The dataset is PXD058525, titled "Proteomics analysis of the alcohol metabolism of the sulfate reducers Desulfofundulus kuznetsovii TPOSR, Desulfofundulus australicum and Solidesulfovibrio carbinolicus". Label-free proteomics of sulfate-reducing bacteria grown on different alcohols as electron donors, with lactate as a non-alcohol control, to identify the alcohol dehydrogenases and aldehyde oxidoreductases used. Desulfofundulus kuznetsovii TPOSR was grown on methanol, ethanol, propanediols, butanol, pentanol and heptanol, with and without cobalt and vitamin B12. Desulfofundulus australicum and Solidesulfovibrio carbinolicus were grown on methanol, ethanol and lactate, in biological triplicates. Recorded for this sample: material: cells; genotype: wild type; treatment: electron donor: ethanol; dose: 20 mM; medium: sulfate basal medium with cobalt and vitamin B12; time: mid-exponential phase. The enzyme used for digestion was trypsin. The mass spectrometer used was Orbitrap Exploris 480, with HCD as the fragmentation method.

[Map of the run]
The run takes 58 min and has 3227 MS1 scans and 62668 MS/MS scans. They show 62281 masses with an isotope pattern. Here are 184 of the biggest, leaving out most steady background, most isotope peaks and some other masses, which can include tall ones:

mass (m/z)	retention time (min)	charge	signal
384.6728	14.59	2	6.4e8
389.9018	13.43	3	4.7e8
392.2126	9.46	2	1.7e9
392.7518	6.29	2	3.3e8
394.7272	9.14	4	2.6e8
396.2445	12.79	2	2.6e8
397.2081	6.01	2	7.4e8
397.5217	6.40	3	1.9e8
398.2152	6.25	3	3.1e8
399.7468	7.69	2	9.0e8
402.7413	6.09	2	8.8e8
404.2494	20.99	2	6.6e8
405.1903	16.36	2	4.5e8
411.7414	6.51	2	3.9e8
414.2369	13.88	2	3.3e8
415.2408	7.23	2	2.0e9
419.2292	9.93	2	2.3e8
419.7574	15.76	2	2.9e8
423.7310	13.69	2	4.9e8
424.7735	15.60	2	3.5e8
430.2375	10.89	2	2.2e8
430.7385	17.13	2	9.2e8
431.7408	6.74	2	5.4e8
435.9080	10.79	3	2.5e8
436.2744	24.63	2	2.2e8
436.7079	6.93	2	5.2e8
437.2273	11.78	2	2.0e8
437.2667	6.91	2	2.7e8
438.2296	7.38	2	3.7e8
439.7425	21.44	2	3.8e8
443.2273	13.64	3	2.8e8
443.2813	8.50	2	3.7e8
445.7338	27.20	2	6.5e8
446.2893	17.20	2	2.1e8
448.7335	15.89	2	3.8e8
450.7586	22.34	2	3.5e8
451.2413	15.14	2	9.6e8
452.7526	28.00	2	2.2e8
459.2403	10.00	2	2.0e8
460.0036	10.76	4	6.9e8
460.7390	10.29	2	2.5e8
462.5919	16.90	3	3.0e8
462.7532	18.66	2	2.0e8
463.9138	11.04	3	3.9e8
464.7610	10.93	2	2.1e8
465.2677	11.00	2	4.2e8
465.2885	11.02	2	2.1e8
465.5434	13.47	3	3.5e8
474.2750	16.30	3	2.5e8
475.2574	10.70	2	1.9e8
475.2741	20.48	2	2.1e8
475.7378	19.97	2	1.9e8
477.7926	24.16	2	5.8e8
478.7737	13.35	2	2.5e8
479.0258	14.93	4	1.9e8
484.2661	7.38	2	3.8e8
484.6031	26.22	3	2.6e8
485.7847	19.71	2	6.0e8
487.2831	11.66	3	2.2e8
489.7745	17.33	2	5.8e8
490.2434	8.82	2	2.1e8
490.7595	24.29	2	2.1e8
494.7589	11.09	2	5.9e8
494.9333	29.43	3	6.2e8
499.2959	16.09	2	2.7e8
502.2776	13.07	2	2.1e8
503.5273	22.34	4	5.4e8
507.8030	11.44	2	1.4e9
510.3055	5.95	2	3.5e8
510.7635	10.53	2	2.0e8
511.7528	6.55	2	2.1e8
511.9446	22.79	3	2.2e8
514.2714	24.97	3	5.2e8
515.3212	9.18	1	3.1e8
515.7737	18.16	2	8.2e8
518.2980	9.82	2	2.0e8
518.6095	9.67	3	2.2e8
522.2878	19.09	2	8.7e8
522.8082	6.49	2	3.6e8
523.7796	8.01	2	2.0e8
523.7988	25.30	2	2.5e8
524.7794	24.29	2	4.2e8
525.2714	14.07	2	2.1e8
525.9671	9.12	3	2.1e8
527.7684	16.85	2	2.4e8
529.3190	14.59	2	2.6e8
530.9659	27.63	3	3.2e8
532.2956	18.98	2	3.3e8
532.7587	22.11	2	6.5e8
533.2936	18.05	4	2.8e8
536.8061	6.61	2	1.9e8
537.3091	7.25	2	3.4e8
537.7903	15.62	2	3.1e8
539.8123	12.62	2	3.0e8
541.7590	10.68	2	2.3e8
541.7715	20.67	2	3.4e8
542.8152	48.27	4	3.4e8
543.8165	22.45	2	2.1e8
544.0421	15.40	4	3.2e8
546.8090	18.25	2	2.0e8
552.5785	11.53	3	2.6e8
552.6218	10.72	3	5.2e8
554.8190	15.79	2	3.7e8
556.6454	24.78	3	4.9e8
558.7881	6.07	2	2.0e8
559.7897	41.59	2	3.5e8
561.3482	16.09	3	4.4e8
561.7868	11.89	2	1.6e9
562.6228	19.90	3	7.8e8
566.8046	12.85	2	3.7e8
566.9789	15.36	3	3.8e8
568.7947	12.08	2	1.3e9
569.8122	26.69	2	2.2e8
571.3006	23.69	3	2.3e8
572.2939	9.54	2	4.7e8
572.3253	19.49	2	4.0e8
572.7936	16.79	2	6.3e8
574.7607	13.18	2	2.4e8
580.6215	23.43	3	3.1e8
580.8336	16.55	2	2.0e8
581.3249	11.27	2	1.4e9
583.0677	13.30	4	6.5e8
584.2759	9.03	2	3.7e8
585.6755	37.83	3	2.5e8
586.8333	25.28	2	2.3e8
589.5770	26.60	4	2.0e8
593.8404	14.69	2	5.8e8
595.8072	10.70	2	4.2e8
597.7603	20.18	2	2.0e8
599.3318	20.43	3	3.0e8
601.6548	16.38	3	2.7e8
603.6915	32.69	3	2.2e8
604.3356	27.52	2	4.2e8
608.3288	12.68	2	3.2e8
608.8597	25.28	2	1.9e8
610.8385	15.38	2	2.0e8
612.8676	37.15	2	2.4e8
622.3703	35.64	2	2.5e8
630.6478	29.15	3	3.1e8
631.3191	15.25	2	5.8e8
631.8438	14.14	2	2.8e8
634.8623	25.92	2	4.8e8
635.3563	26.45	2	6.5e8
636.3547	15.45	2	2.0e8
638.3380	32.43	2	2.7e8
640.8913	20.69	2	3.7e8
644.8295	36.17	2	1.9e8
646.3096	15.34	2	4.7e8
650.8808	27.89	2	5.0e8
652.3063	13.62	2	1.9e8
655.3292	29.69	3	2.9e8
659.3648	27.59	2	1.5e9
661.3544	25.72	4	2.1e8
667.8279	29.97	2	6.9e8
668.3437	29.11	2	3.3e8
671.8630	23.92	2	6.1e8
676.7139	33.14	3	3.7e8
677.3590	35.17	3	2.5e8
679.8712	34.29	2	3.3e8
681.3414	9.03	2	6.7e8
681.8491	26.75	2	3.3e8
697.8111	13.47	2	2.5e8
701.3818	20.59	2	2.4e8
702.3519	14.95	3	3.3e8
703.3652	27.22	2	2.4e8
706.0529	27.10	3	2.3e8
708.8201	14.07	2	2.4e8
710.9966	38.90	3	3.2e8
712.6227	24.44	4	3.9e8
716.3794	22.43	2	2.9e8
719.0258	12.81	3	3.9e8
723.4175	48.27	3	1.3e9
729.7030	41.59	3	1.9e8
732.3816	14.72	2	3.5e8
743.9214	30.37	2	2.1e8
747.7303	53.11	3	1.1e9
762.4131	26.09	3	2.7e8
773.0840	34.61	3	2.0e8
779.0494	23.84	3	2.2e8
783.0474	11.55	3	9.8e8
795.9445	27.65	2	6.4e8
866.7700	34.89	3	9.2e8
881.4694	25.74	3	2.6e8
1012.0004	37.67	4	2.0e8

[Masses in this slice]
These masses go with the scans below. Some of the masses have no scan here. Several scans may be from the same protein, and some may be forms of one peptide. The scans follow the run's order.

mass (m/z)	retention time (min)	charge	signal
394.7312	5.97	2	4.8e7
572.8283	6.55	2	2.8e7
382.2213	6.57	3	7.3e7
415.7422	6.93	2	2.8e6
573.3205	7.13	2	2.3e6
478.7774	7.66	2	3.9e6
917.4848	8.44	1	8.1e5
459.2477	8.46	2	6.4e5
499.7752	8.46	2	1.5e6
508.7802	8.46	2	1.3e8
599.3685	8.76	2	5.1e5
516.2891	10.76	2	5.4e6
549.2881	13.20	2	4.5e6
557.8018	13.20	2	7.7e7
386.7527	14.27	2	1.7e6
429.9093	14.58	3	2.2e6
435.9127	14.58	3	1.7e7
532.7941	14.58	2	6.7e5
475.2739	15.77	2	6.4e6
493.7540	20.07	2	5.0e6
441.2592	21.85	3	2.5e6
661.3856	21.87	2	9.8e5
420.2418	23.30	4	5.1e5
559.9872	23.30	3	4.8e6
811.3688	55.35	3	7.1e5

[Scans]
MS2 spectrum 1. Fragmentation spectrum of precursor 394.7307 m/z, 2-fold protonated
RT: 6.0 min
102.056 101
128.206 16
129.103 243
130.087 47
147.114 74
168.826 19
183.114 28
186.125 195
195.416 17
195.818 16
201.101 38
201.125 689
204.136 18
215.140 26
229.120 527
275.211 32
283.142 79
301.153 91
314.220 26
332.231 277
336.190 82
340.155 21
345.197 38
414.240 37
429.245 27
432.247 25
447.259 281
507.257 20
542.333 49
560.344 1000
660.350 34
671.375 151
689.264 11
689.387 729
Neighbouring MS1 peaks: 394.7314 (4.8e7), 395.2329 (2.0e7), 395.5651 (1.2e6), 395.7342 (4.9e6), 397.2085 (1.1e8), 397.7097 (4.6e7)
Peak labels: 147.114 (y1 +K), 275.211 (y2 +K), 332.231 (y3 +G), 447.259 (y4 +D), 560.344 (y5 +I), 689.387 (y6 +E), 345.197 (y6^2), 229.120 (b2 +VE), 129.103 (y1-18), 130.087 (y1-17), 314.220 (y3-18), 429.245 (y4-18), 542.333 (y5-18), 671.375 (y6-18), 336.190 (y6-18^2), 201.125 (a2), 186.125 (internal-GK), 301.153 (internal-DGK), 414.240 (internal-IDGK), 102.056 (immonium E)
Best candidate: VEIDGKK
Reliability: 99%
Other contenders: none close
From: Dissimilatory-type sulfite reductase subunit beta (dsrB, A0A4P6HUH6, Solidesulfovibrio carbinolicus)

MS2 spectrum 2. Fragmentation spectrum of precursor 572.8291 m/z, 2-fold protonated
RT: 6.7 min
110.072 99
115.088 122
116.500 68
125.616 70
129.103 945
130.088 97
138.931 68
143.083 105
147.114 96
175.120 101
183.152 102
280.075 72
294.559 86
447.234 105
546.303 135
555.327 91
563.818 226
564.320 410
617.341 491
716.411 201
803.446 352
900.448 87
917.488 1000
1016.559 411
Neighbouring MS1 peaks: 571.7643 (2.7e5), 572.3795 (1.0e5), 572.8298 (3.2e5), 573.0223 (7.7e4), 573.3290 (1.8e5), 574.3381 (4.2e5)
Peak labels: 175.120 (y1 +R), 447.234 (y4 +NAS), 546.303 (y5 +V), 617.341 (y6 +A), 716.411 (y7 +V), 803.446 (y8 +S), 917.488 (y9 +N), 1016.559 (y10 +V), 564.320 (precursor-17^2)
Best candidate: KVNSVAVNASR
Reliability: 99%
Other contenders: none close
From: Dissimilatory-type sulfite reductase subunit beta (dsrB, A0A4P6HUH6, Solidesulfovibrio carbinolicus)

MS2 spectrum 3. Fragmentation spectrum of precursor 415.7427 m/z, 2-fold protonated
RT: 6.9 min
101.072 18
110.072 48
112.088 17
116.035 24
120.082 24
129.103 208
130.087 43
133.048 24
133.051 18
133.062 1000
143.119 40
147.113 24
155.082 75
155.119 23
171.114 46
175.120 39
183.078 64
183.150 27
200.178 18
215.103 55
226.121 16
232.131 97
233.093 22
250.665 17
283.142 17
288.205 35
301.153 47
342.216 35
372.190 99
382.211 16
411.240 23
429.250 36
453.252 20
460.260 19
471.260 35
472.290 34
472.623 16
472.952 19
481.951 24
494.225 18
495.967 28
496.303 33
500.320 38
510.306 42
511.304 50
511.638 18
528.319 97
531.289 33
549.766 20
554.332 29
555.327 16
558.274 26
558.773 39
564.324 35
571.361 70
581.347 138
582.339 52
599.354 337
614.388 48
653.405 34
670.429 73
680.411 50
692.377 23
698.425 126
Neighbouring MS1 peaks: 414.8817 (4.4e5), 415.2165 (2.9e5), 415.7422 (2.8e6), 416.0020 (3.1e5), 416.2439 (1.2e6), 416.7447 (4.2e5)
Peak labels: 133.062 (y1 +N), 232.131 (y2 +V), 342.216 (b3 +KVN), 429.250 (b4 +S), 528.319 (b5 +V), 599.354 (b6 +A), 698.425 (b7 +V), 116.035 (y1-17), 215.103 (y2-17), 471.260 (y5-18), 411.240 (b4-18), 510.306 (b5-18), 581.347 (b6-18), 680.411 (b7-18), 200.178 (a2), 500.320 (a5), 571.361 (a6), 670.429 (a7), 143.119 (internal-VA-28), 171.114 (internal-VA), 283.142 (internal-VNS-18), 301.153 (internal-VNS), 372.190 (internal-NSVA)
Best candidate: KVNSVAVN
Reliability: 98%
Other contenders: none close
From: Dissimilatory-type sulfite reductase subunit beta (dsrB, A0A4P6HUH6, Solidesulfovibrio carbinolicus)

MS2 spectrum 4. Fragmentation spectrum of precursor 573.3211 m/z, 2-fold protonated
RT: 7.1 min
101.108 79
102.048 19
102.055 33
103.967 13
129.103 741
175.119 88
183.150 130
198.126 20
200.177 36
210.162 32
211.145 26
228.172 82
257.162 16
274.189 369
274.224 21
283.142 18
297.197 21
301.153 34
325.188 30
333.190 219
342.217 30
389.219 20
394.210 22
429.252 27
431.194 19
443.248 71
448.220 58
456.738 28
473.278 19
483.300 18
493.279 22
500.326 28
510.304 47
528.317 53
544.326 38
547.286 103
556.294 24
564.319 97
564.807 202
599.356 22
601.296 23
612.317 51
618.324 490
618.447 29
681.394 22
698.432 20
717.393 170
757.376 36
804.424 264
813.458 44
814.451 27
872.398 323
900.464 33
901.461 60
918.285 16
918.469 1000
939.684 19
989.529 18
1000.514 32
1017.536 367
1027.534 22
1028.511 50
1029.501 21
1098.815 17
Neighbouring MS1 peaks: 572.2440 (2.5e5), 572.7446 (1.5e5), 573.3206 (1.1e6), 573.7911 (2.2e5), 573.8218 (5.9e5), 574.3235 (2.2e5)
Against scan 2, this peptide measures about 0.98 Da heavier. Shared peaks include scan 2's y1. Shifted by that mass: scan 2's y4 to 448.220, y5 to 547.286, y6 to 618.324, y7 to 717.393, y8 to 804.424.
Peak labels: 175.119 (y1 +R), 333.190 (y3 +AS), 448.220 (y4 +N(+0.98)), 547.286 (y5 +V), 618.324 (y6 +A), 717.393 (y7 +V), 804.424 (y8 +S), 918.469 (y9 +N), 1017.536 (y10 +V), 228.172 (b2 +KV), 342.217 (b3 +N), 429.252 (b4 +S), 528.317 (b5 +V), 599.356 (b6 +A), 698.432 (b7 +V), 813.458 (b8 +N(+0.98)), 431.194 (y4-17), 601.296 (y6-17), 301.153 (y6-17^2), 900.464 (y9-18), 1000.514 (y10-17), 210.162 (b2-18), 211.145 (b2-17), 325.188 (b3-17), 510.304 (b5-18), 681.394 (b7-17), 101.108 (a1), 200.177 (a2), 500.326 (a5), 564.319 (precursor-18^2), 564.807 (precursor-17^2)
Best candidate: KVNSVAVN(+0.98)ASR
Reliability: 99%
Other contenders: none close
From: Dissimilatory-type sulfite reductase subunit beta (dsrB, A0A4P6HUH6, Solidesulfovibrio carbinolicus)

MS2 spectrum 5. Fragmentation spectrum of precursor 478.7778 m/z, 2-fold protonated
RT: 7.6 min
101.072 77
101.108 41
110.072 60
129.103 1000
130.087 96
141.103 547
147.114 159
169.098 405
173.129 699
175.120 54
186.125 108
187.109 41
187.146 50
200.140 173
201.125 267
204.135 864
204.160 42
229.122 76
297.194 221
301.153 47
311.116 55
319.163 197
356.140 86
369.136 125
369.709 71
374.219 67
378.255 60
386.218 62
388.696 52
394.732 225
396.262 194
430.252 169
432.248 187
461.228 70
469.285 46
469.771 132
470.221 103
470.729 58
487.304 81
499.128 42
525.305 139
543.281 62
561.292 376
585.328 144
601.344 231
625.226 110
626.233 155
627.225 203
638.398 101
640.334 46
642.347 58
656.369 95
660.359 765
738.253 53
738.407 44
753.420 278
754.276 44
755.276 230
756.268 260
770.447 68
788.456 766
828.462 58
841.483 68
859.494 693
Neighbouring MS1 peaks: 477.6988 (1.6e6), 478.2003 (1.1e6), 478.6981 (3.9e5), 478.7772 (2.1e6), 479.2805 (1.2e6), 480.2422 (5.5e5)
Peak labels: 147.114 (y1 +K), 204.135 (y2 +G), 319.163 (y3 +D), 432.248 (y4 +I), 561.292 (y5 +E), 660.359 (y6 +V), 788.456 (y7 +K), 394.732 (y7^2), 859.494 (y8 +A), 430.252 (y8^2), 169.098 (b2 +PA), 297.194 (b3 +K), 396.262 (b4 +V), 525.305 (b5 +E), 753.420 (b7 +ID), 129.103 (y1-18), 130.087 (y1-17), 186.125 (y2-18), 187.109 (y2-17), 301.153 (y3-18), 543.281 (y5-18), 642.347 (y6-18), 770.447 (y7-18), 386.218 (y7-17^2), 841.483 (y8-18), 378.255 (b4-18), 141.103 (a2), 469.771 (precursor-18^2), 200.140 (internal-AK), 201.125 (internal-VE-28), 229.122 (internal-VE), 101.108 (immonium K)
Best candidate: PAKVEIDGK
Reliability: 99%
Other contenders: none close
From: Dissimilatory-type sulfite reductase subunit beta (dsrB, A0A4P6HUH6, Solidesulfovibrio carbinolicus)

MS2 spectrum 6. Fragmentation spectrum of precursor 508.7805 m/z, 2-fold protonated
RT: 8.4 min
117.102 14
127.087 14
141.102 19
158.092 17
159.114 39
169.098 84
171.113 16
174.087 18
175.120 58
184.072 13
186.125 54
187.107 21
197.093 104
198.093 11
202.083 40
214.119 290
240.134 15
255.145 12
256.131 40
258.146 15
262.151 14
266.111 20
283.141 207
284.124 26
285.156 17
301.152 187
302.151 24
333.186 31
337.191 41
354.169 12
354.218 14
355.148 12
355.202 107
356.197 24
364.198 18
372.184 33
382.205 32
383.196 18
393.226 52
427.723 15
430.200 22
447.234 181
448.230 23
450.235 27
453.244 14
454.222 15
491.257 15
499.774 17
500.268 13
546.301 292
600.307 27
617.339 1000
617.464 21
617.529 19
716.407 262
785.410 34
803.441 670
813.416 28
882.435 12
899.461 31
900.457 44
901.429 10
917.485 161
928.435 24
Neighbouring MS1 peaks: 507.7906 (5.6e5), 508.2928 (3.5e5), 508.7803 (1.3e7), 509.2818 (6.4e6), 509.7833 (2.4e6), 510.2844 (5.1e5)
Relative to scan 2, the neutral mass is about 128.10 Da lighter. Shared peaks include scan 2's y1, y4, y5, y6, y7, y8 and y9.
Peak labels: 175.120 (y1 +R), 262.151 (y2 +S), 333.186 (y3 +A), 447.234 (y4 +N), 546.301 (y5 +V), 617.339 (y6 +A), 716.407 (y7 +V), 803.441 (y8 +S), 917.485 (y9 +N), 214.119 (b2 +VN), 301.152 (b3 +S), 158.092 (y1-17), 600.307 (y6-17), 900.457 (y9-17), 197.093 (b2-17), 283.141 (b3-18), 284.124 (b3-17), 383.196 (b4-17), 453.244 (b5-18), 186.125 (a2), 499.774 (precursor-18^2), 500.268 (precursor-17^2), 159.114 (internal-SV-28), 169.098 (internal-SV-18), 171.113 (internal-VA), 174.087 (internal-NS-28), 184.072 (internal-NS-18), 187.107 (internal-SV), 202.083 (internal-NS), 240.134 (internal-SVA-18), 258.146 (internal-SVA), 285.156 (internal-AVN), 356.197 (internal-AVNA)
Best candidate: VNSVAVNASR
Reliability: 99%
Other contenders: none close
From: Dissimilatory-type sulfite reductase subunit beta (dsrB, A0A4P6HUH6, Solidesulfovibrio carbinolicus)

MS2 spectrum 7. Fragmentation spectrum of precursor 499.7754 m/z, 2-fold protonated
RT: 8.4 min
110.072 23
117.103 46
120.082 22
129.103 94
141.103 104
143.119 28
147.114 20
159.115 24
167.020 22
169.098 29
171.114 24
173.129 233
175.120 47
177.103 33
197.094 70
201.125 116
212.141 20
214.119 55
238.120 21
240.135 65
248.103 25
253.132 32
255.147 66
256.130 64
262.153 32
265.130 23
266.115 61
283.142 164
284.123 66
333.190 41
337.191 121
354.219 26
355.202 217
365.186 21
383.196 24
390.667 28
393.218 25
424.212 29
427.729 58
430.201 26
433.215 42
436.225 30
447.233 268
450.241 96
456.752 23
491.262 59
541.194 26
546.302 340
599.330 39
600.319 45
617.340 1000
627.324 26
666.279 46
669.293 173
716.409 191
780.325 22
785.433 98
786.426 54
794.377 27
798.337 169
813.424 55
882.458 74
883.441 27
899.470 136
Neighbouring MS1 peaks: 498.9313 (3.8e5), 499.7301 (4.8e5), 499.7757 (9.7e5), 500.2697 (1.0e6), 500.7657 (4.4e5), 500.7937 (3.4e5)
Compared with scan 6, this peptide measures about 18.01 Da lighter. Shared peaks include that scan's b2, y1, y2, y3, y4, y5, y6 and y7. Shifted by that mass: that scan's b3 to 283.142, y8 to 785.433, y9 to 899.470.
Peak labels: 175.120 (y1 +R), 262.153 (y2 +S), 333.190 (y3 +A), 447.233 (y4 +N), 546.302 (y5 +V), 617.340 (y6 +A), 716.409 (y7 +V), 785.433 (y8 +S(-18.01)), 393.218 (y8^2), 899.470 (y9 +N), 450.241 (y9^2), 214.119 (b2 +VN), 283.142 (b3 +S(-18.01)), 599.330 (y6-18), 600.319 (y6-17), 197.094 (b2-17), 265.130 (b3-18), 266.115 (b3-17), 365.186 (b4-17), 436.225 (b5-17), 255.147 (a3), 491.262 (precursor-17^2), 141.103 (internal-S(-18.01)V-28), 143.119 (internal-VA-28), 169.098 (internal-S(-18.01)V), 171.114 (internal-VA), 240.135 (internal-S(-18.01)VA)
Best candidate: VNS(-18.01)VAVNASR
Reliability: 90%
Other contenders: none close
From: Dissimilatory-type sulfite reductase subunit beta (dsrB, A0A4P6HUH6, Solidesulfovibrio carbinolicus)

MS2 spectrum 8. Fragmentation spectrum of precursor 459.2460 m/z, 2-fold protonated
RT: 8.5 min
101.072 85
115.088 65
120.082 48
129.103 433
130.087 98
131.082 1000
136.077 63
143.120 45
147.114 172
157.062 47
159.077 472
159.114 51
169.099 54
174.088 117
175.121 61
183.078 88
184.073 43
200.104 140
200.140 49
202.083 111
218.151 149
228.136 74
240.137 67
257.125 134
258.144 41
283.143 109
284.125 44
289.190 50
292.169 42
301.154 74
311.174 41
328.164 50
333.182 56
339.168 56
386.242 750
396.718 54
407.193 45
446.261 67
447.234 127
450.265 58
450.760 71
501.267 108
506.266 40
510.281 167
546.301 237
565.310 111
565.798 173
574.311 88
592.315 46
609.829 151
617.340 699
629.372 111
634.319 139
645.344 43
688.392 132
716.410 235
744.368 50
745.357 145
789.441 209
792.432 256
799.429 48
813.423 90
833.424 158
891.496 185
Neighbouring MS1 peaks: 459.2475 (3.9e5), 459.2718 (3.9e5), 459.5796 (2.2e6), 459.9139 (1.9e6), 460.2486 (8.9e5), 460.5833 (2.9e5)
Against scan 6, this peptide measures about 99.07 Da lighter. The two peak together, so the shorter may have broken off the longer in the ion source. Shared peaks include that scan's y1, y4, y5, y6 and y7. Shifted by that mass: scan 6's b3 to 202.083 (b2 here).
Peak labels: 175.121 (y1 +R), 447.234 (y4 +NAS), 546.301 (y5 +V), 617.340 (y6 +A), 716.410 (y7 +V), 202.083 (b2 +NS), 301.154 (b3 +V), 184.073 (b2-18), 283.143 (b3-18), 284.125 (b3-17), 174.088 (a2), 240.137 (internal-SVA-18), 258.144 (internal-SVA)
Best candidate: NSVAVNASR
Reliability: 99%
Other contenders: none close
From: Dissimilatory-type sulfite reductase subunit beta (dsrB, A0A4P6HUH6, Solidesulfovibrio carbinolicus)

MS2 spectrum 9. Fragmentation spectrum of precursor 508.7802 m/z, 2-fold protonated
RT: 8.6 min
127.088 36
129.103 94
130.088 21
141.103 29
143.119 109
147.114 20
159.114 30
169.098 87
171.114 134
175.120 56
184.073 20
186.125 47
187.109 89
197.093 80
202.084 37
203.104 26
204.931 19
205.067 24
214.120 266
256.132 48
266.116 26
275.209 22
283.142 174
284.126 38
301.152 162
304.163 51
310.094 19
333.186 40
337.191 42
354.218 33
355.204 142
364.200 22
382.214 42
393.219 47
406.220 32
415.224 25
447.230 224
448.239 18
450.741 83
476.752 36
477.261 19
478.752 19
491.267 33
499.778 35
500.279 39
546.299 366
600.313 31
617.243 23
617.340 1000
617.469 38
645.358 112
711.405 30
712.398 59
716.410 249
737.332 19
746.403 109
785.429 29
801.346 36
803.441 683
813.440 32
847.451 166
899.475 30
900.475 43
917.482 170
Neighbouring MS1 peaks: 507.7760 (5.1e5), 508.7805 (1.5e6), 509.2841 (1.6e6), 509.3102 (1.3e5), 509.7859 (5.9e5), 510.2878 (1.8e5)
The same precursor as scan 6 and at about the same time. Recurring here: that scan's y1, y3, y4, y5, y6, y7, y8 and y9.
Peak labels: 175.120 (y1 +R), 333.186 (y3 +AS), 447.230 (y4 +N), 546.299 (y5 +V), 617.340 (y6 +A), 716.410 (y7 +V), 803.441 (y8 +S), 917.482 (y9 +N), 214.120 (b2 +VN), 301.152 (b3 +S), 600.313 (y6-17), 785.429 (y8-18), 393.219 (y8-18^2), 899.475 (y9-18), 197.093 (b2-17), 283.142 (b3-18), 284.126 (b3-17), 382.214 (b4-18), 186.125 (a2), 499.778 (precursor-18^2), 143.119 (internal-VA-28), 159.114 (internal-SV-28), 169.098 (internal-SV-18), 171.114 (internal-VA), 184.073 (internal-NS-18), 187.109 (internal-SV), 202.084 (internal-NS), 500.279 (precursor-18^2 iso1)
Best candidate: VNSVAVNASR
Reliability: 99%
Other contenders: none close
From: Dissimilatory-type sulfite reductase subunit beta (dsrB, A0A4P6HUH6, Solidesulfovibrio carbinolicus)

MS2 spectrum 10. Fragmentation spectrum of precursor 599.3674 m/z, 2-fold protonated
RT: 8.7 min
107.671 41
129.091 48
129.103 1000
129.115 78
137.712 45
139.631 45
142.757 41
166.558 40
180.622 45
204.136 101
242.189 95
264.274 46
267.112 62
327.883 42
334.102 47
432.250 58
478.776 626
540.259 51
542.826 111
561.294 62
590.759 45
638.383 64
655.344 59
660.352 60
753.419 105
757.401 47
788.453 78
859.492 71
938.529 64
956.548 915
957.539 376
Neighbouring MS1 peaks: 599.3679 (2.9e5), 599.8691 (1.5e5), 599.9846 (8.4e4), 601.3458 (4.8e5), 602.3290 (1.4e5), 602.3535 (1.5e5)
Compared with scan 5, this peptide measures about 241.18 Da heavier. Recurring here: scan 5's y2, y4, y5, y6, y7 and y8.
Peak labels: 204.136 (y2 +GK), 432.250 (y4 +ID), 561.294 (y5 +E), 660.352 (y6 +V), 788.453 (y7 +K), 859.492 (y8 +A), 956.548 (y9 +P), 478.776 (y9^2), 542.826 (y10^2 +K), 242.189 (b2 +IK), 129.103 (y1-18), 938.529 (y9-18)
Best candidate: IKPAKVEIDGK
Reliability: 99%
Other contenders: none close
From: Dissimilatory-type sulfite reductase subunit beta (dsrB, A0A4P6HUH6, Solidesulfovibrio carbinolicus)

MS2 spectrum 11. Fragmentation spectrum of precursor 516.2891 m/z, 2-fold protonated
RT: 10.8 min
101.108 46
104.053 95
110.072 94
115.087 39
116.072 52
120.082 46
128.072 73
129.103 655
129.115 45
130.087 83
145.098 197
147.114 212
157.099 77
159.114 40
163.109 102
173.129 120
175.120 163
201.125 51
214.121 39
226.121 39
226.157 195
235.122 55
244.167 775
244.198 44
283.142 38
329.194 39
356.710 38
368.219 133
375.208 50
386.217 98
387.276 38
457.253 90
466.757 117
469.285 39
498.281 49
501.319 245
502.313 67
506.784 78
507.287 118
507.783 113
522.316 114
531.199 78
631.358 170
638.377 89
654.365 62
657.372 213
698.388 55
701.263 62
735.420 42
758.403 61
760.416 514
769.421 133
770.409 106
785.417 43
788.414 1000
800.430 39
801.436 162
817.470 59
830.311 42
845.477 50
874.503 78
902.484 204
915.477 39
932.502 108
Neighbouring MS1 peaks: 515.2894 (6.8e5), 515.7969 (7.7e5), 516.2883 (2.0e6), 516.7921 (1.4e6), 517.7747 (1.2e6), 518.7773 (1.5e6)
Peak labels: 147.114 (y1 +K), 244.167 (y2 +P), 375.208 (y3 +M), 845.477 (y7), 932.502 (y8 +S), 466.757 (y8^2), 457.253 (b4), 657.372 (b6 +IS), 788.414 (b7 +M), 129.103 (y1-18), 130.087 (y1-17), 226.157 (y2-18), 915.477 (y8-17), 283.142 (b3-18), 770.409 (b7-18), 159.114 (a2), 760.416 (a7), 507.287 (precursor-18^2), 173.129 (internal-IS-28), 201.125 (internal-IS), 101.108 (immonium K), 104.053 (immonium M), 129.115 (immonium R)
Best candidate: VSNRISMPK
Reliability: 99%
Other contenders: none close
From: Dissimilatory-type sulfite reductase subunit beta (dsrB, A0A4P6HUH6, Solidesulfovibrio carbinolicus)

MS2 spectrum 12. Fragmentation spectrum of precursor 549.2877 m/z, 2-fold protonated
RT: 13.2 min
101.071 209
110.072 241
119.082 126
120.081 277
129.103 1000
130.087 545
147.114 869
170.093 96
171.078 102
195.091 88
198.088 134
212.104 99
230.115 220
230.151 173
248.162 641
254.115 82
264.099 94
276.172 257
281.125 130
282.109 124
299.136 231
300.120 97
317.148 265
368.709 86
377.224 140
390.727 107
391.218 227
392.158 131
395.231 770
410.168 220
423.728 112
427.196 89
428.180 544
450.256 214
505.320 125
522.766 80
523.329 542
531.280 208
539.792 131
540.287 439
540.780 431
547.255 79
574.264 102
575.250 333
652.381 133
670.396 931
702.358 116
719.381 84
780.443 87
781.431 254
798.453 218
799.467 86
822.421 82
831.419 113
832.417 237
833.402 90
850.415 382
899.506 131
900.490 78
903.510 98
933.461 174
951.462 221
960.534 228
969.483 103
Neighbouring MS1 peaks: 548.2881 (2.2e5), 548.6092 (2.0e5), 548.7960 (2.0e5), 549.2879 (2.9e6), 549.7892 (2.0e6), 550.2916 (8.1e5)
Peak labels: 147.114 (y1 +K), 248.162 (y2 +T), 395.231 (y3 +F), 523.329 (y4 +K), 670.396 (y5 +F), 798.453 (y6 +Q), 899.506 (y7 +T), 450.256 (y7^2), 300.120 (b3 +(-17.03)-QST), 428.180 (b4 +Q), 575.250 (b5 +F), 850.415 (b7 +KF), 951.462 (b8 +T), 129.103 (y1-18), 130.087 (y1-17), 230.151 (y2-18), 377.224 (y3-18), 505.320 (y4-18), 652.381 (y5-18), 780.443 (y6-18), 781.431 (y6-17), 390.727 (y6-18^2), 391.218 (y6-17^2), 282.109 (b3-18), 410.168 (b4-18), 171.078 (a2), 547.255 (a5), 822.421 (a7), 540.287 (precursor-18^2), 540.780 (precursor-17^2), 212.104 (internal-TQ-18), 230.115 (internal-TQ), 276.172 (internal-FK), 299.136 (internal-STQ-18), 317.148 (internal-STQ), 101.071 (immonium Q), 120.081 (immonium F)
Best candidate: (-17.03)-QSTQFKFTK
Reliability: 99%
Other contenders: none close
From: Dissimilatory-type sulfite reductase subunit beta (dsrB, A0A4P6HUH6, Solidesulfovibrio carbinolicus)

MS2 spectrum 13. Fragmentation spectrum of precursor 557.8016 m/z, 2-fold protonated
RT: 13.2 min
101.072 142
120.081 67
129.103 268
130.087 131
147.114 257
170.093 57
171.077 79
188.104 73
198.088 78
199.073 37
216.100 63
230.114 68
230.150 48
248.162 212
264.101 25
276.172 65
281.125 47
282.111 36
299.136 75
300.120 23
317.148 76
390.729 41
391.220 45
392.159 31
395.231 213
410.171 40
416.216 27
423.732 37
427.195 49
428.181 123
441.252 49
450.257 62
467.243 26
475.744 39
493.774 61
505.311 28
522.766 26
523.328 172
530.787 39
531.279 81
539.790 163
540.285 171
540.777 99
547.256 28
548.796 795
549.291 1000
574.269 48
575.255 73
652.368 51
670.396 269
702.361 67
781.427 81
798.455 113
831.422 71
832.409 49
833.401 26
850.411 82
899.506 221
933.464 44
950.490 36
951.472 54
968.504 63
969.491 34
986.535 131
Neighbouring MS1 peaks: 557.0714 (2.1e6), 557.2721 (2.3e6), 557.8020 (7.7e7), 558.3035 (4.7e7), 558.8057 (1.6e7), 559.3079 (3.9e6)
Against scan 12, this peptide measures about 17.03 Da heavier. Shared peaks include scan 12's y1, y2, y3, y4, y5, y6, y7 and y7^2. Moved by the same mass: scan 12's b3 to 317.148.
Peak labels: 147.114 (y1 +K), 248.162 (y2 +T), 395.231 (y3 +F), 523.328 (y4 +K), 670.396 (y5 +F), 798.455 (y6 +Q), 899.506 (y7 +T), 450.257 (y7^2), 986.535 (y8 +S), 493.774 (y8^2), 216.100 (b2 +QS), 317.148 (b3 +T), 129.103 (y1-18), 130.087 (y1-17), 230.150 (y2-18), 781.427 (y6-17), 390.729 (y6-18^2), 391.220 (y6-17^2), 441.252 (y7-18^2), 198.088 (b2-18), 199.073 (b2-17), 299.136 (b3-18), 300.120 (b3-17), 427.195 (b4-18), 428.181 (b4-17), 574.269 (b5-18), 575.255 (b5-17), 702.361 (b6-18), 850.411 (b7-17), 951.472 (b8-17), 475.744 (b8-18^2), 101.072 (a1), 188.104 (a2), 548.796 (precursor-18^2), 549.291 (precursor-17^2), 230.114 (internal-TQ), 276.172 (internal-FK), 120.081 (immonium F)
Best candidate: QSTQFKFTK
Reliability: 99%
Other contenders: none close
From: Dissimilatory-type sulfite reductase subunit beta (dsrB, A0A4P6HUH6, Solidesulfovibrio carbinolicus)

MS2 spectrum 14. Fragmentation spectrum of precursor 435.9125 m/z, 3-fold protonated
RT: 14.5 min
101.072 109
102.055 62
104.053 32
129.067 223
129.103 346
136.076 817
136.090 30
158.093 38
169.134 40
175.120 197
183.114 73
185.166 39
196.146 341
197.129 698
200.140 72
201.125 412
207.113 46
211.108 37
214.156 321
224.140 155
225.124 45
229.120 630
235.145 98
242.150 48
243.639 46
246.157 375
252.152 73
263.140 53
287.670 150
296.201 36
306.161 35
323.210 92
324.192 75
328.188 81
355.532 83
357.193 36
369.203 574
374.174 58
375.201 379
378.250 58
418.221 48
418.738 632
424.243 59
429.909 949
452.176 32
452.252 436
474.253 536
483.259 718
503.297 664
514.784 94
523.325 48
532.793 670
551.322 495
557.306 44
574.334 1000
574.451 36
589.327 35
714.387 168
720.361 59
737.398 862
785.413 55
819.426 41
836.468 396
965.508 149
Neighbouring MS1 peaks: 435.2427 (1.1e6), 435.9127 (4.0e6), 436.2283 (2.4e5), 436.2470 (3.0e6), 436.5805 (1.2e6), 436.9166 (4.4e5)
Peak labels: 175.120 (y1 +R), 246.157 (y2 +A), 375.201 (y3 +E), 503.297 (y4 +K), 252.152 (y4^2), 574.334 (y5 +A), 287.670 (y5^2), 737.398 (y6 +Y), 369.203 (y6^2), 836.468 (y7 +V), 418.738 (y7^2), 965.508 (y8 +E), 483.259 (y8^2), 532.793 (y9^2 +V), 355.532 (y9^3), 242.150 (b2 +QI), 158.093 (y1-17), 357.193 (y3-18), 243.639 (y4-17^2), 557.306 (y5-17), 474.253 (y8-18^2), 224.140 (b2-18), 225.124 (b2-17), 323.210 (b3-18), 324.192 (b3-17), 452.252 (b4-18), 551.322 (b5-18), 714.387 (b6-18), 101.072 (a1), 214.156 (a2), 429.909 (precursor-18^3), 200.140 (internal-AK), 201.125 (internal-VE-28), 211.108 (internal-VE-18), 229.120 (internal-VE), 235.145 (internal-VY-28), 263.140 (internal-VY), 328.188 (internal-VEV), 102.055 (immonium E), 136.076 (immonium Y)
Best candidate: QIVEVYAKEAR
Reliability: 99%
Other contenders: none close
From: Dissimilatory-type sulfite reductase subunit beta (dsrB, A0A4P6HUH6, Solidesulfovibrio carbinolicus)

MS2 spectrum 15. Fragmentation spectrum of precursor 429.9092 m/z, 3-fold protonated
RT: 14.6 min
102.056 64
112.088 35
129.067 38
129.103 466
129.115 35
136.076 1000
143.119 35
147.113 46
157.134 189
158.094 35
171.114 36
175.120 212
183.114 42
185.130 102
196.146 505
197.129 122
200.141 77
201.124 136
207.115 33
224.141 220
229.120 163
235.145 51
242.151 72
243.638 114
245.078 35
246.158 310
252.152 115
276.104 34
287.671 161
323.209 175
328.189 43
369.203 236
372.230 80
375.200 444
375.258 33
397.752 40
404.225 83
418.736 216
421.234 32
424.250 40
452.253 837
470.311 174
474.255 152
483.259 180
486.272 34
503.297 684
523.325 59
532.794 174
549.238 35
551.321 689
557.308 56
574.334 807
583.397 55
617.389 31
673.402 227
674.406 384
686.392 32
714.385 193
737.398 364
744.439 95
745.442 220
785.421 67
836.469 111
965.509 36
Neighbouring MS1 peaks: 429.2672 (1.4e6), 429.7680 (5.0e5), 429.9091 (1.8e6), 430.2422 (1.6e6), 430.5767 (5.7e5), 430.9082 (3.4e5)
Peak labels: none made
Best candidate: not identified

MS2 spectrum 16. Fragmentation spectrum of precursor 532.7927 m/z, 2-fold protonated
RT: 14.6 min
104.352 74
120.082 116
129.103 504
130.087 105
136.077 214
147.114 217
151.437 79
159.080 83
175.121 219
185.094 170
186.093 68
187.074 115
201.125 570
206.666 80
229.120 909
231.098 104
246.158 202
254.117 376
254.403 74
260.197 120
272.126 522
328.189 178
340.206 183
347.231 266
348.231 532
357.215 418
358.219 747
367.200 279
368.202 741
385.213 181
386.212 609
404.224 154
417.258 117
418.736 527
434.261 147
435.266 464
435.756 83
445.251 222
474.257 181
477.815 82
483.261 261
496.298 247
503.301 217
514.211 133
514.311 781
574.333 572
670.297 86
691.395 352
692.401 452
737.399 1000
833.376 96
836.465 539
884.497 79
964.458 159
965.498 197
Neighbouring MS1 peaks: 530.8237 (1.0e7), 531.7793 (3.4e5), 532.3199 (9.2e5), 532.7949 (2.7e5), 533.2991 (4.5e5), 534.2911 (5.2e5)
Relative to scan 14, this peptide measures about 241.14 Da lighter. The two peak together, so the shorter may have broken off the longer in the ion source. Shared peaks include scan 14's y2, y4, y5, y6, y7, y7^2, y8 and y8^2.
Peak labels: 175.121 (y1 +R), 246.158 (y2 +A), 503.301 (y4 +KE), 574.333 (y5 +A), 737.399 (y6 +Y), 836.465 (y7 +V), 418.736 (y7^2), 965.498 (y8 +E), 483.261 (y8^2), 229.120 (b2 +VE), 328.189 (b3 +V), 474.257 (y8-18^2), 201.125 (a2), 136.077 (immonium Y)
Best candidate: VEVYAKEAR
Reliability: 99%
Other contenders: none close
From: Dissimilatory-type sulfite reductase subunit beta (dsrB, A0A4P6HUH6, Solidesulfovibrio carbinolicus)

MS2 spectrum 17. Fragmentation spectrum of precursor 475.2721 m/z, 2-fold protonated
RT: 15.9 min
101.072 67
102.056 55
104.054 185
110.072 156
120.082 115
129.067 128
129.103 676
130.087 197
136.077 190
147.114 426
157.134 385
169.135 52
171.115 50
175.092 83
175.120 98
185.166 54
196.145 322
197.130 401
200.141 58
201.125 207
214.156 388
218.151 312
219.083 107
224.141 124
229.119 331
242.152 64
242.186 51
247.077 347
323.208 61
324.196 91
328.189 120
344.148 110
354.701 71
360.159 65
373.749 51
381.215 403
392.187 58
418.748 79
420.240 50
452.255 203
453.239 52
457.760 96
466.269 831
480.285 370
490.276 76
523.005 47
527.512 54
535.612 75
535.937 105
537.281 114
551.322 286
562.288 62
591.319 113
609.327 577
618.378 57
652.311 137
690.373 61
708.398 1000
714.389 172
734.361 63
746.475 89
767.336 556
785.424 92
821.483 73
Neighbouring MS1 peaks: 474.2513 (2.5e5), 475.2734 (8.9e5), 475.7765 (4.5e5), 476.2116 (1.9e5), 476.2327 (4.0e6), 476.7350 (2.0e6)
Against scan 14, this peptide measures about 356.19 Da lighter. Recurring here: scan 14's b2. Moved by the same mass: scan 14's y4 to 147.114 (y1 here), y5 to 218.151 (y2 here), y6 to 381.215 (y3 here), y7 to 480.285 (y4 here), y8 to 609.327 (y5 here).
Peak labels: 147.114 (y1 +K), 218.151 (y2 +A), 381.215 (y3 +Y), 480.285 (y4 +V), 609.327 (y5 +E), 708.398 (y6 +V), 354.701 (y6^2), 821.483 (y7 +I), 242.152 (b2 +QI), 129.103 (y1-18), 130.087 (y1-17), 200.141 (y2-18), 201.125 (y2-17), 591.319 (y5-18), 224.141 (b2-18), 323.208 (b3-18), 324.196 (b3-17), 452.255 (b4-18), 453.239 (b4-17), 551.322 (b5-18), 714.389 (b6-18), 785.424 (b7-18), 101.072 (a1), 214.156 (a2), 466.269 (precursor-18^2), 229.119 (internal-VE), 328.189 (internal-VEV), 392.187 (internal-EVY), 102.056 (immonium E), 136.077 (immonium Y)
Best candidate: QIVEVYAK
Reliability: 99%
Other contenders: none close
From: Dissimilatory-type sulfite reductase subunit beta (dsrB, A0A4P6HUH6, Solidesulfovibrio carbinolicus)

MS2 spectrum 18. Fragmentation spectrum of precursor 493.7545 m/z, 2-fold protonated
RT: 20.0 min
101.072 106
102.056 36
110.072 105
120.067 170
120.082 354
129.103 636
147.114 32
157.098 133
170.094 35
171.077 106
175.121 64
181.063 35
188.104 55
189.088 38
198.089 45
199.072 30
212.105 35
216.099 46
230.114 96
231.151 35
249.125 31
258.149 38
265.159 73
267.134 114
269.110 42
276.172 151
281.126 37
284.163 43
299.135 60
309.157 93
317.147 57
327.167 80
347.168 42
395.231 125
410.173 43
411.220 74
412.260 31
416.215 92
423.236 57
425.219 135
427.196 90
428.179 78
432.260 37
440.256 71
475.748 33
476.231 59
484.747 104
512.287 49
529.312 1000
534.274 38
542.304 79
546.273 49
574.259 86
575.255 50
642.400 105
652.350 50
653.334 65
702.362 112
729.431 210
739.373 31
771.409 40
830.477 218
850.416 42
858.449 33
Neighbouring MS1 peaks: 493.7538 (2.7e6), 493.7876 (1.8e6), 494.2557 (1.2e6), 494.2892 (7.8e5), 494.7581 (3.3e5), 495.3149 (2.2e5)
Compared with scan 13, this peptide measures about 128.09 Da lighter. Recurring here: that scan's b2 and b3. Shifted by that mass: that scan's y2 to 120.067 (y1 here), y3 to 267.134 (y2 here), y4 to 395.231 (y3 here), y5 to 542.304 (y4 here), y7 to 771.409 (y6 here).
Peak labels: 120.067 (y1 +T), 267.134 (y2 +F), 395.231 (y3 +K), 542.304 (y4 +F), 771.409 (y6 +TQ), 858.449 (y7 +S), 216.099 (b2 +QS), 317.147 (b3 +T), 102.056 (y1-18), 249.125 (y2-18), 652.350 (y5-18), 653.334 (y5-17), 327.167 (y5-17^2), 198.089 (b2-18), 199.072 (b2-17), 299.135 (b3-18), 427.196 (b4-18), 428.179 (b4-17), 574.259 (b5-18), 575.255 (b5-17), 702.362 (b6-18), 850.416 (b7-17), 425.219 (b7-18^2), 101.072 (a1), 188.104 (a2), 484.747 (precursor-18^2), 120.082 (immonium F)
Best candidate: QSTQFKFT
Reliability: 99%
Other contenders: none close
From: Dissimilatory-type sulfite reductase subunit beta (dsrB, A0A4P6HUH6, Solidesulfovibrio carbinolicus)

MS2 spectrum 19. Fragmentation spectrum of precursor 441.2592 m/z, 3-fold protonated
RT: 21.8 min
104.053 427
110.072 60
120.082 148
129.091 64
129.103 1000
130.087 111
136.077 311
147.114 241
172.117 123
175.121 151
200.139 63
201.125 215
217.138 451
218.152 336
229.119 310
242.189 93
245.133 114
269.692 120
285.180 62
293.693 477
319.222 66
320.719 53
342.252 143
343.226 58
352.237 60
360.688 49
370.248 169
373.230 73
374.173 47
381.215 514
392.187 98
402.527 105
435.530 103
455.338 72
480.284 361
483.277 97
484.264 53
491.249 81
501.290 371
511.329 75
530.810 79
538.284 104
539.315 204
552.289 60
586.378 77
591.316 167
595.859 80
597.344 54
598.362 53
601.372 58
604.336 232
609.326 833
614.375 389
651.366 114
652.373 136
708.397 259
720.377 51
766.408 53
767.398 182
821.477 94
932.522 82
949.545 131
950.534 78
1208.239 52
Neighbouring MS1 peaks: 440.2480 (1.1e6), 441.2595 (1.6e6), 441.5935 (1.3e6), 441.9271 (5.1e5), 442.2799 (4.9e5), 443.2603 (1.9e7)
Relative to scan 17, this peptide measures about 372.23 Da heavier. Shared peaks include that scan's y1, y2, y3, y4, y5, y6 and y7. Moved by the same mass: that scan's b2 to 614.375 (b5 here).
Peak labels: 147.114 (y1 +K), 218.152 (y2 +A), 381.215 (y3 +Y), 480.284 (y4 +V), 609.326 (y5 +E), 708.397 (y6 +V), 821.477 (y7 +I), 949.545 (y8 +Q), 539.315 (y9^2 +K), 595.859 (y10^2 +I), 245.133 (b2 +MI), 373.230 (b3 +K), 501.290 (b4 +Q), 614.375 (b5 +I), 129.103 (y1-18), 130.087 (y1-17), 200.139 (y2-18), 201.125 (y2-17), 591.316 (y5-18), 932.522 (y8-17), 530.810 (y9-17^2), 483.277 (b4-18), 484.264 (b4-17), 597.344 (b5-17), 217.138 (a2), 586.378 (a5), 229.119 (internal-VE), 242.189 (internal-IK), 370.248 (internal-IKQ), 374.173 (internal-EVY-18), 392.187 (internal-EVY), 491.249 (internal-VEVY), 104.053 (immonium M), 136.077 (immonium Y)
Best candidate: MIKQIVEVYAK
Reliability: 99%
Other contenders: none close
From: Dissimilatory-type sulfite reductase subunit beta (dsrB, A0A4P6HUH6, Solidesulfovibrio carbinolicus)

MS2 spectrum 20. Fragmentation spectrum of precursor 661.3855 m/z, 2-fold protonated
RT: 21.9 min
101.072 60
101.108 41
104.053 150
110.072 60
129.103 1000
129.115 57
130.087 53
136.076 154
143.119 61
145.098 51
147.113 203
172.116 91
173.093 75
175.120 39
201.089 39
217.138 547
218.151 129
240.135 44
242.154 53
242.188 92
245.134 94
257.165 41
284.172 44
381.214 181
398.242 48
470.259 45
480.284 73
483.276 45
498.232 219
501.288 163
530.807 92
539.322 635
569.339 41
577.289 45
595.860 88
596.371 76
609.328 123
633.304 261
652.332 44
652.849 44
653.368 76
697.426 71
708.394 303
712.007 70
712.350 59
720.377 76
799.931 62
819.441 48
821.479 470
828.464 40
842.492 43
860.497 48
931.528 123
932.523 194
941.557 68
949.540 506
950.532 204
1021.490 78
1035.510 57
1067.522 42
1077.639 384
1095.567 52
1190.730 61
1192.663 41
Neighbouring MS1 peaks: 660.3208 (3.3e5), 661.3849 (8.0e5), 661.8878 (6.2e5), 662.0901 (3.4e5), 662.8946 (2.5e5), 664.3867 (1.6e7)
Same neutral mass as scan 19, in a different charge state and at about the same time. Recurring here: that scan's y3, y4, y5, y6, y7, y8, y9^2 and y10^2.
Peak labels: 147.113 (y1 +K), 218.151 (y2 +A), 381.214 (y3 +Y), 480.284 (y4 +V), 609.328 (y5 +E), 708.394 (y6 +V), 821.479 (y7 +I), 949.540 (y8 +Q), 1077.639 (y9 +K), 539.322 (y9^2), 1190.730 (y10 +I), 595.860 (y10^2), 245.134 (b2 +MI), 501.288 (b4 +KQ), 842.492 (b7 +IVE), 941.557 (b8 +V), 129.103 (y1-18), 130.087 (y1-17), 931.528 (y8-18), 932.523 (y8-17), 530.807 (y9-17^2), 483.276 (b4-18), 217.138 (a2), 242.188 (internal-IK), 101.072 (immonium Q), 101.108 (immonium K), 104.053 (immonium M), 136.076 (immonium Y)
Best candidate: MIKQIVEVYAK
Reliability: 99%
Other contenders: none close
From: Dissimilatory-type sulfite reductase subunit beta (dsrB, A0A4P6HUH6, Solidesulfovibrio carbinolicus)

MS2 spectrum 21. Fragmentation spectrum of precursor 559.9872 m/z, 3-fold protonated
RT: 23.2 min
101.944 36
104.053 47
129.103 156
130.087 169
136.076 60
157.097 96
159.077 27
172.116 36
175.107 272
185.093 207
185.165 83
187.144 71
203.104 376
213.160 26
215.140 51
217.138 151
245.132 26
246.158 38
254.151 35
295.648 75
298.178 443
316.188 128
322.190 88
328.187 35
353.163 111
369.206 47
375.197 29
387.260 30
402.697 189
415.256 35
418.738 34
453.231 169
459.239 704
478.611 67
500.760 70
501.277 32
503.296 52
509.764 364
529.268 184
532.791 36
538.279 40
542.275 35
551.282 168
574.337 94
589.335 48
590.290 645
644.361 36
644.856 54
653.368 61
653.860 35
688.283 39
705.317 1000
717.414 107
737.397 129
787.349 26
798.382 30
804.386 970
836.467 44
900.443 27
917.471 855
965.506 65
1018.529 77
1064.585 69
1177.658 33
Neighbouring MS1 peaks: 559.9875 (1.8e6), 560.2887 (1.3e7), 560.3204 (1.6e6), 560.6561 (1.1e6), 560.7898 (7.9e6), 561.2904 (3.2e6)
Compared with scan 20, the neutral mass is about 356.18 Da heavier. The peaks in common include that scan's b2 and b4. Moved by the same mass: scan 20's y1 to 503.296 (y4 here), y2 to 574.337 (y5 here), y3 to 737.397 (y6 here), y4 to 836.467 (y7 here), y5 to 965.506 (y8 here).
Peak labels: 246.158 (y2 +AR), 375.197 (y3 +E), 503.296 (y4 +K), 574.337 (y5 +A), 737.397 (y6 +Y), 369.206 (y6^2), 836.467 (y7 +V), 418.738 (y7^2), 965.506 (y8 +E), 1064.585 (y9 +V), 532.791 (y9^2), 1177.658 (y10 +I), 589.335 (y10^2), 653.368 (y11^2 +Q), 717.414 (y12^2 +K), 478.611 (y12^3), 245.132 (b2 +MI), 501.277 (b4 +KQ), 644.361 (y11-18^2), 644.856 (y11-17^2), 217.138 (a2), 104.053 (immonium M), 136.076 (immonium Y)
Best candidate: MIKQIVEVYAKEAR
Reliability: 90%
Other contenders: none close
From: Dissimilatory-type sulfite reductase subunit beta (dsrB, A0A4P6HUH6, Solidesulfovibrio carbinolicus)
Probably co-isolated: TTLVDHMFR, 2+, precursor 560.29. Ions: 203.104 (b2), 316.188 (b3), 322.190 (y2), 415.256 (b4), 453.231 (y3), 590.290 (y4), 705.317 (y5), 798.382 (b7), 804.386 (y6), 917.471 (y7)

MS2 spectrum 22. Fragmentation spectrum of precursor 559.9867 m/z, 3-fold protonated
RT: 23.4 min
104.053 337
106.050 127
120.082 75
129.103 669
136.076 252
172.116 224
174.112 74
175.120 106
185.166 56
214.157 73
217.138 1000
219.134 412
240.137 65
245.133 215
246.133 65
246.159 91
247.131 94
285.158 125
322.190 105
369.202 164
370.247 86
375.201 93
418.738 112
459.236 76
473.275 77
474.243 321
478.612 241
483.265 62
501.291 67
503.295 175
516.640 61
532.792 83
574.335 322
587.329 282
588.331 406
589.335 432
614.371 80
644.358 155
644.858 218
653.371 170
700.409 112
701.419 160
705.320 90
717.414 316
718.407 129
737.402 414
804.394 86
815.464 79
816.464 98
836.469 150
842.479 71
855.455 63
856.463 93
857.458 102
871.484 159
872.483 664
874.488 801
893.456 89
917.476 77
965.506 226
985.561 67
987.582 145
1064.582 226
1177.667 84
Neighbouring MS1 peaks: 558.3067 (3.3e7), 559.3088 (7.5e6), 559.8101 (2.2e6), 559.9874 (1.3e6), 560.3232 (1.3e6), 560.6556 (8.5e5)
Same precursor as scan 21 and at about the same time. The peaks in common include that scan's y8, y9, y9^2, y10, y10^2, y11^2, y12^2 and y12^3.
Peak labels: 175.120 (y1 +R), 246.159 (y2 +A), 375.201 (y3 +E), 503.295 (y4 +K), 574.335 (y5 +A), 737.402 (y6 +Y), 369.202 (y6^2), 836.469 (y7 +V), 418.738 (y7^2), 965.506 (y8 +E), 483.265 (y8^2), 1064.582 (y9 +V), 532.792 (y9^2), 1177.667 (y10 +I), 589.335 (y10^2), 653.371 (y11^2 +Q), 717.414 (y12^2 +K), 478.612 (y12^3), 245.133 (b2 +MI), 501.291 (b4 +KQ), 614.371 (b5 +I), 842.479 (b7 +VE), 588.331 (b10^2 +VYA), 644.358 (y11-18^2), 644.858 (y11-17^2), 217.138 (a2), 370.247 (internal-IKQ), 104.053 (immonium M), 136.076 (immonium Y)
Best candidate: MIKQIVEVYAKEAR
Reliability: 99%
Other contenders: none close
From: Dissimilatory-type sulfite reductase subunit beta (dsrB, A0A4P6HUH6, Solidesulfovibrio carbinolicus)

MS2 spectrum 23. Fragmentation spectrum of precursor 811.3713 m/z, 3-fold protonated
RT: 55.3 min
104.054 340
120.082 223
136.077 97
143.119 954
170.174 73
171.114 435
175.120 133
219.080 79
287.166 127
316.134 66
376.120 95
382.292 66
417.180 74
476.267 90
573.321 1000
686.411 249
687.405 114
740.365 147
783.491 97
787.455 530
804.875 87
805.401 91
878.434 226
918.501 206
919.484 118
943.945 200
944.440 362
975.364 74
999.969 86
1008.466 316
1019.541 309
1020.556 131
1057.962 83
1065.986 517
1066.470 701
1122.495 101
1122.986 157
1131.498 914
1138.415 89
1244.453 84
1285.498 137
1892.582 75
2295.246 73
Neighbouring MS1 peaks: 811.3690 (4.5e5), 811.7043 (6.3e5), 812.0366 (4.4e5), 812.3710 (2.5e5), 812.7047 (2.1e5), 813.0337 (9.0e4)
Peak labels: 175.120 (y1 +R), 476.267 (y4 +AMV), 573.321 (y5 +P), 287.166 (y5^2), 686.411 (y6 +L), 787.455 (y7 +T), 918.501 (y8 +M), 1019.541 (y9 +T), 804.875 (y13^2), 878.434 (y14^2 +F), 943.945 (y15^2 +M), 1008.466 (y16^2 +E), 1065.986 (y17^2 +D), 1131.498 (y18^2 +M), 171.114 (b2 +AV), 417.180 (b4 +MD), 975.364 (b8), 1138.415 (b9 +Y), 1285.498 (b10 +F), 999.969 (y16-17^2), 1122.495 (y18-18^2), 1122.986 (y18-17^2), 143.119 (a2), 376.120 (internal-MDE), 104.054 (immonium M), 120.082 (immonium F), 136.077 (immonium Y), 944.440 (y15^2 iso1)
Best candidate: AVMDEMFEYFQTMTLPAMVR, carrying a sodium ion in place of a proton (+21.982 Da) at an undetermined site
Reliability: 90%
Other contenders: none close
From: Dissimilatory-type sulfite reductase subunit beta (dsrB, A0A4P6HUH6, Solidesulfovibrio carbinolicus)

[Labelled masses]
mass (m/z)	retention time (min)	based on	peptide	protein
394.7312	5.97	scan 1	VEIDGKK	dsrB
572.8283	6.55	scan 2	KVNSVAVNASR	dsrB
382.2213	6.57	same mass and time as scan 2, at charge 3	KVNSVAVNASR	dsrB
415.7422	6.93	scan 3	KVNSVAVN	dsrB
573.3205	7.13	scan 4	KVNSVAVN(+0.98)ASR	dsrB
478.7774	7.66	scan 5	PAKVEIDGK	dsrB
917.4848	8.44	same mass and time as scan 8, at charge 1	NSVAVNASR	dsrB
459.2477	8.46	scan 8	NSVAVNASR	dsrB
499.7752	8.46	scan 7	VNS(-18.01)VAVNASR	dsrB
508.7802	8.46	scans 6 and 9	VNSVAVNASR	dsrB
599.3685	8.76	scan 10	IKPAKVEIDGK	dsrB
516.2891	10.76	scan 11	VSNRISMPK	dsrB
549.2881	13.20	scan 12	(-17.03)-QSTQFKFTK	dsrB
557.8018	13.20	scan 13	QSTQFKFTK	dsrB
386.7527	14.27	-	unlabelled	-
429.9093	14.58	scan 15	unlabelled	-
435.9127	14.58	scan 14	QIVEVYAKEAR	dsrB
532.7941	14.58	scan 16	VEVYAKEAR	dsrB
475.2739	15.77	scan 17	QIVEVYAK	dsrB
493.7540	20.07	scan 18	QSTQFKFT	dsrB
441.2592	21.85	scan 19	MIKQIVEVYAK	dsrB
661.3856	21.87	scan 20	MIKQIVEVYAK	dsrB
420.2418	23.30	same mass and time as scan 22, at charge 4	MIKQIVEVYAKEAR	dsrB
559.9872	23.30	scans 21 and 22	MIKQIVEVYAKEAR	dsrB
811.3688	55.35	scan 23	AVMDEMFEYFQTMTLPAMVR with a sodium ion in place of a proton (+21.982 Da) (unlocalised)	dsrB

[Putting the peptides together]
- Scans 1, 2, 3, 4, 5, 6, 7, 8, 9, 10, 11, 12, 13, 14, 16, 17, 18, 19, 20, 21, 22 and 23: 16 peptides of Dissimilatory-type sulfite reductase subunit beta (dsrB, A0A4P6HUH6, Solidesulfovibrio carbinolicus). These scans cover residues 164-183, 236-257, 289-297, 319-332 and 375-383 of its 387 residues.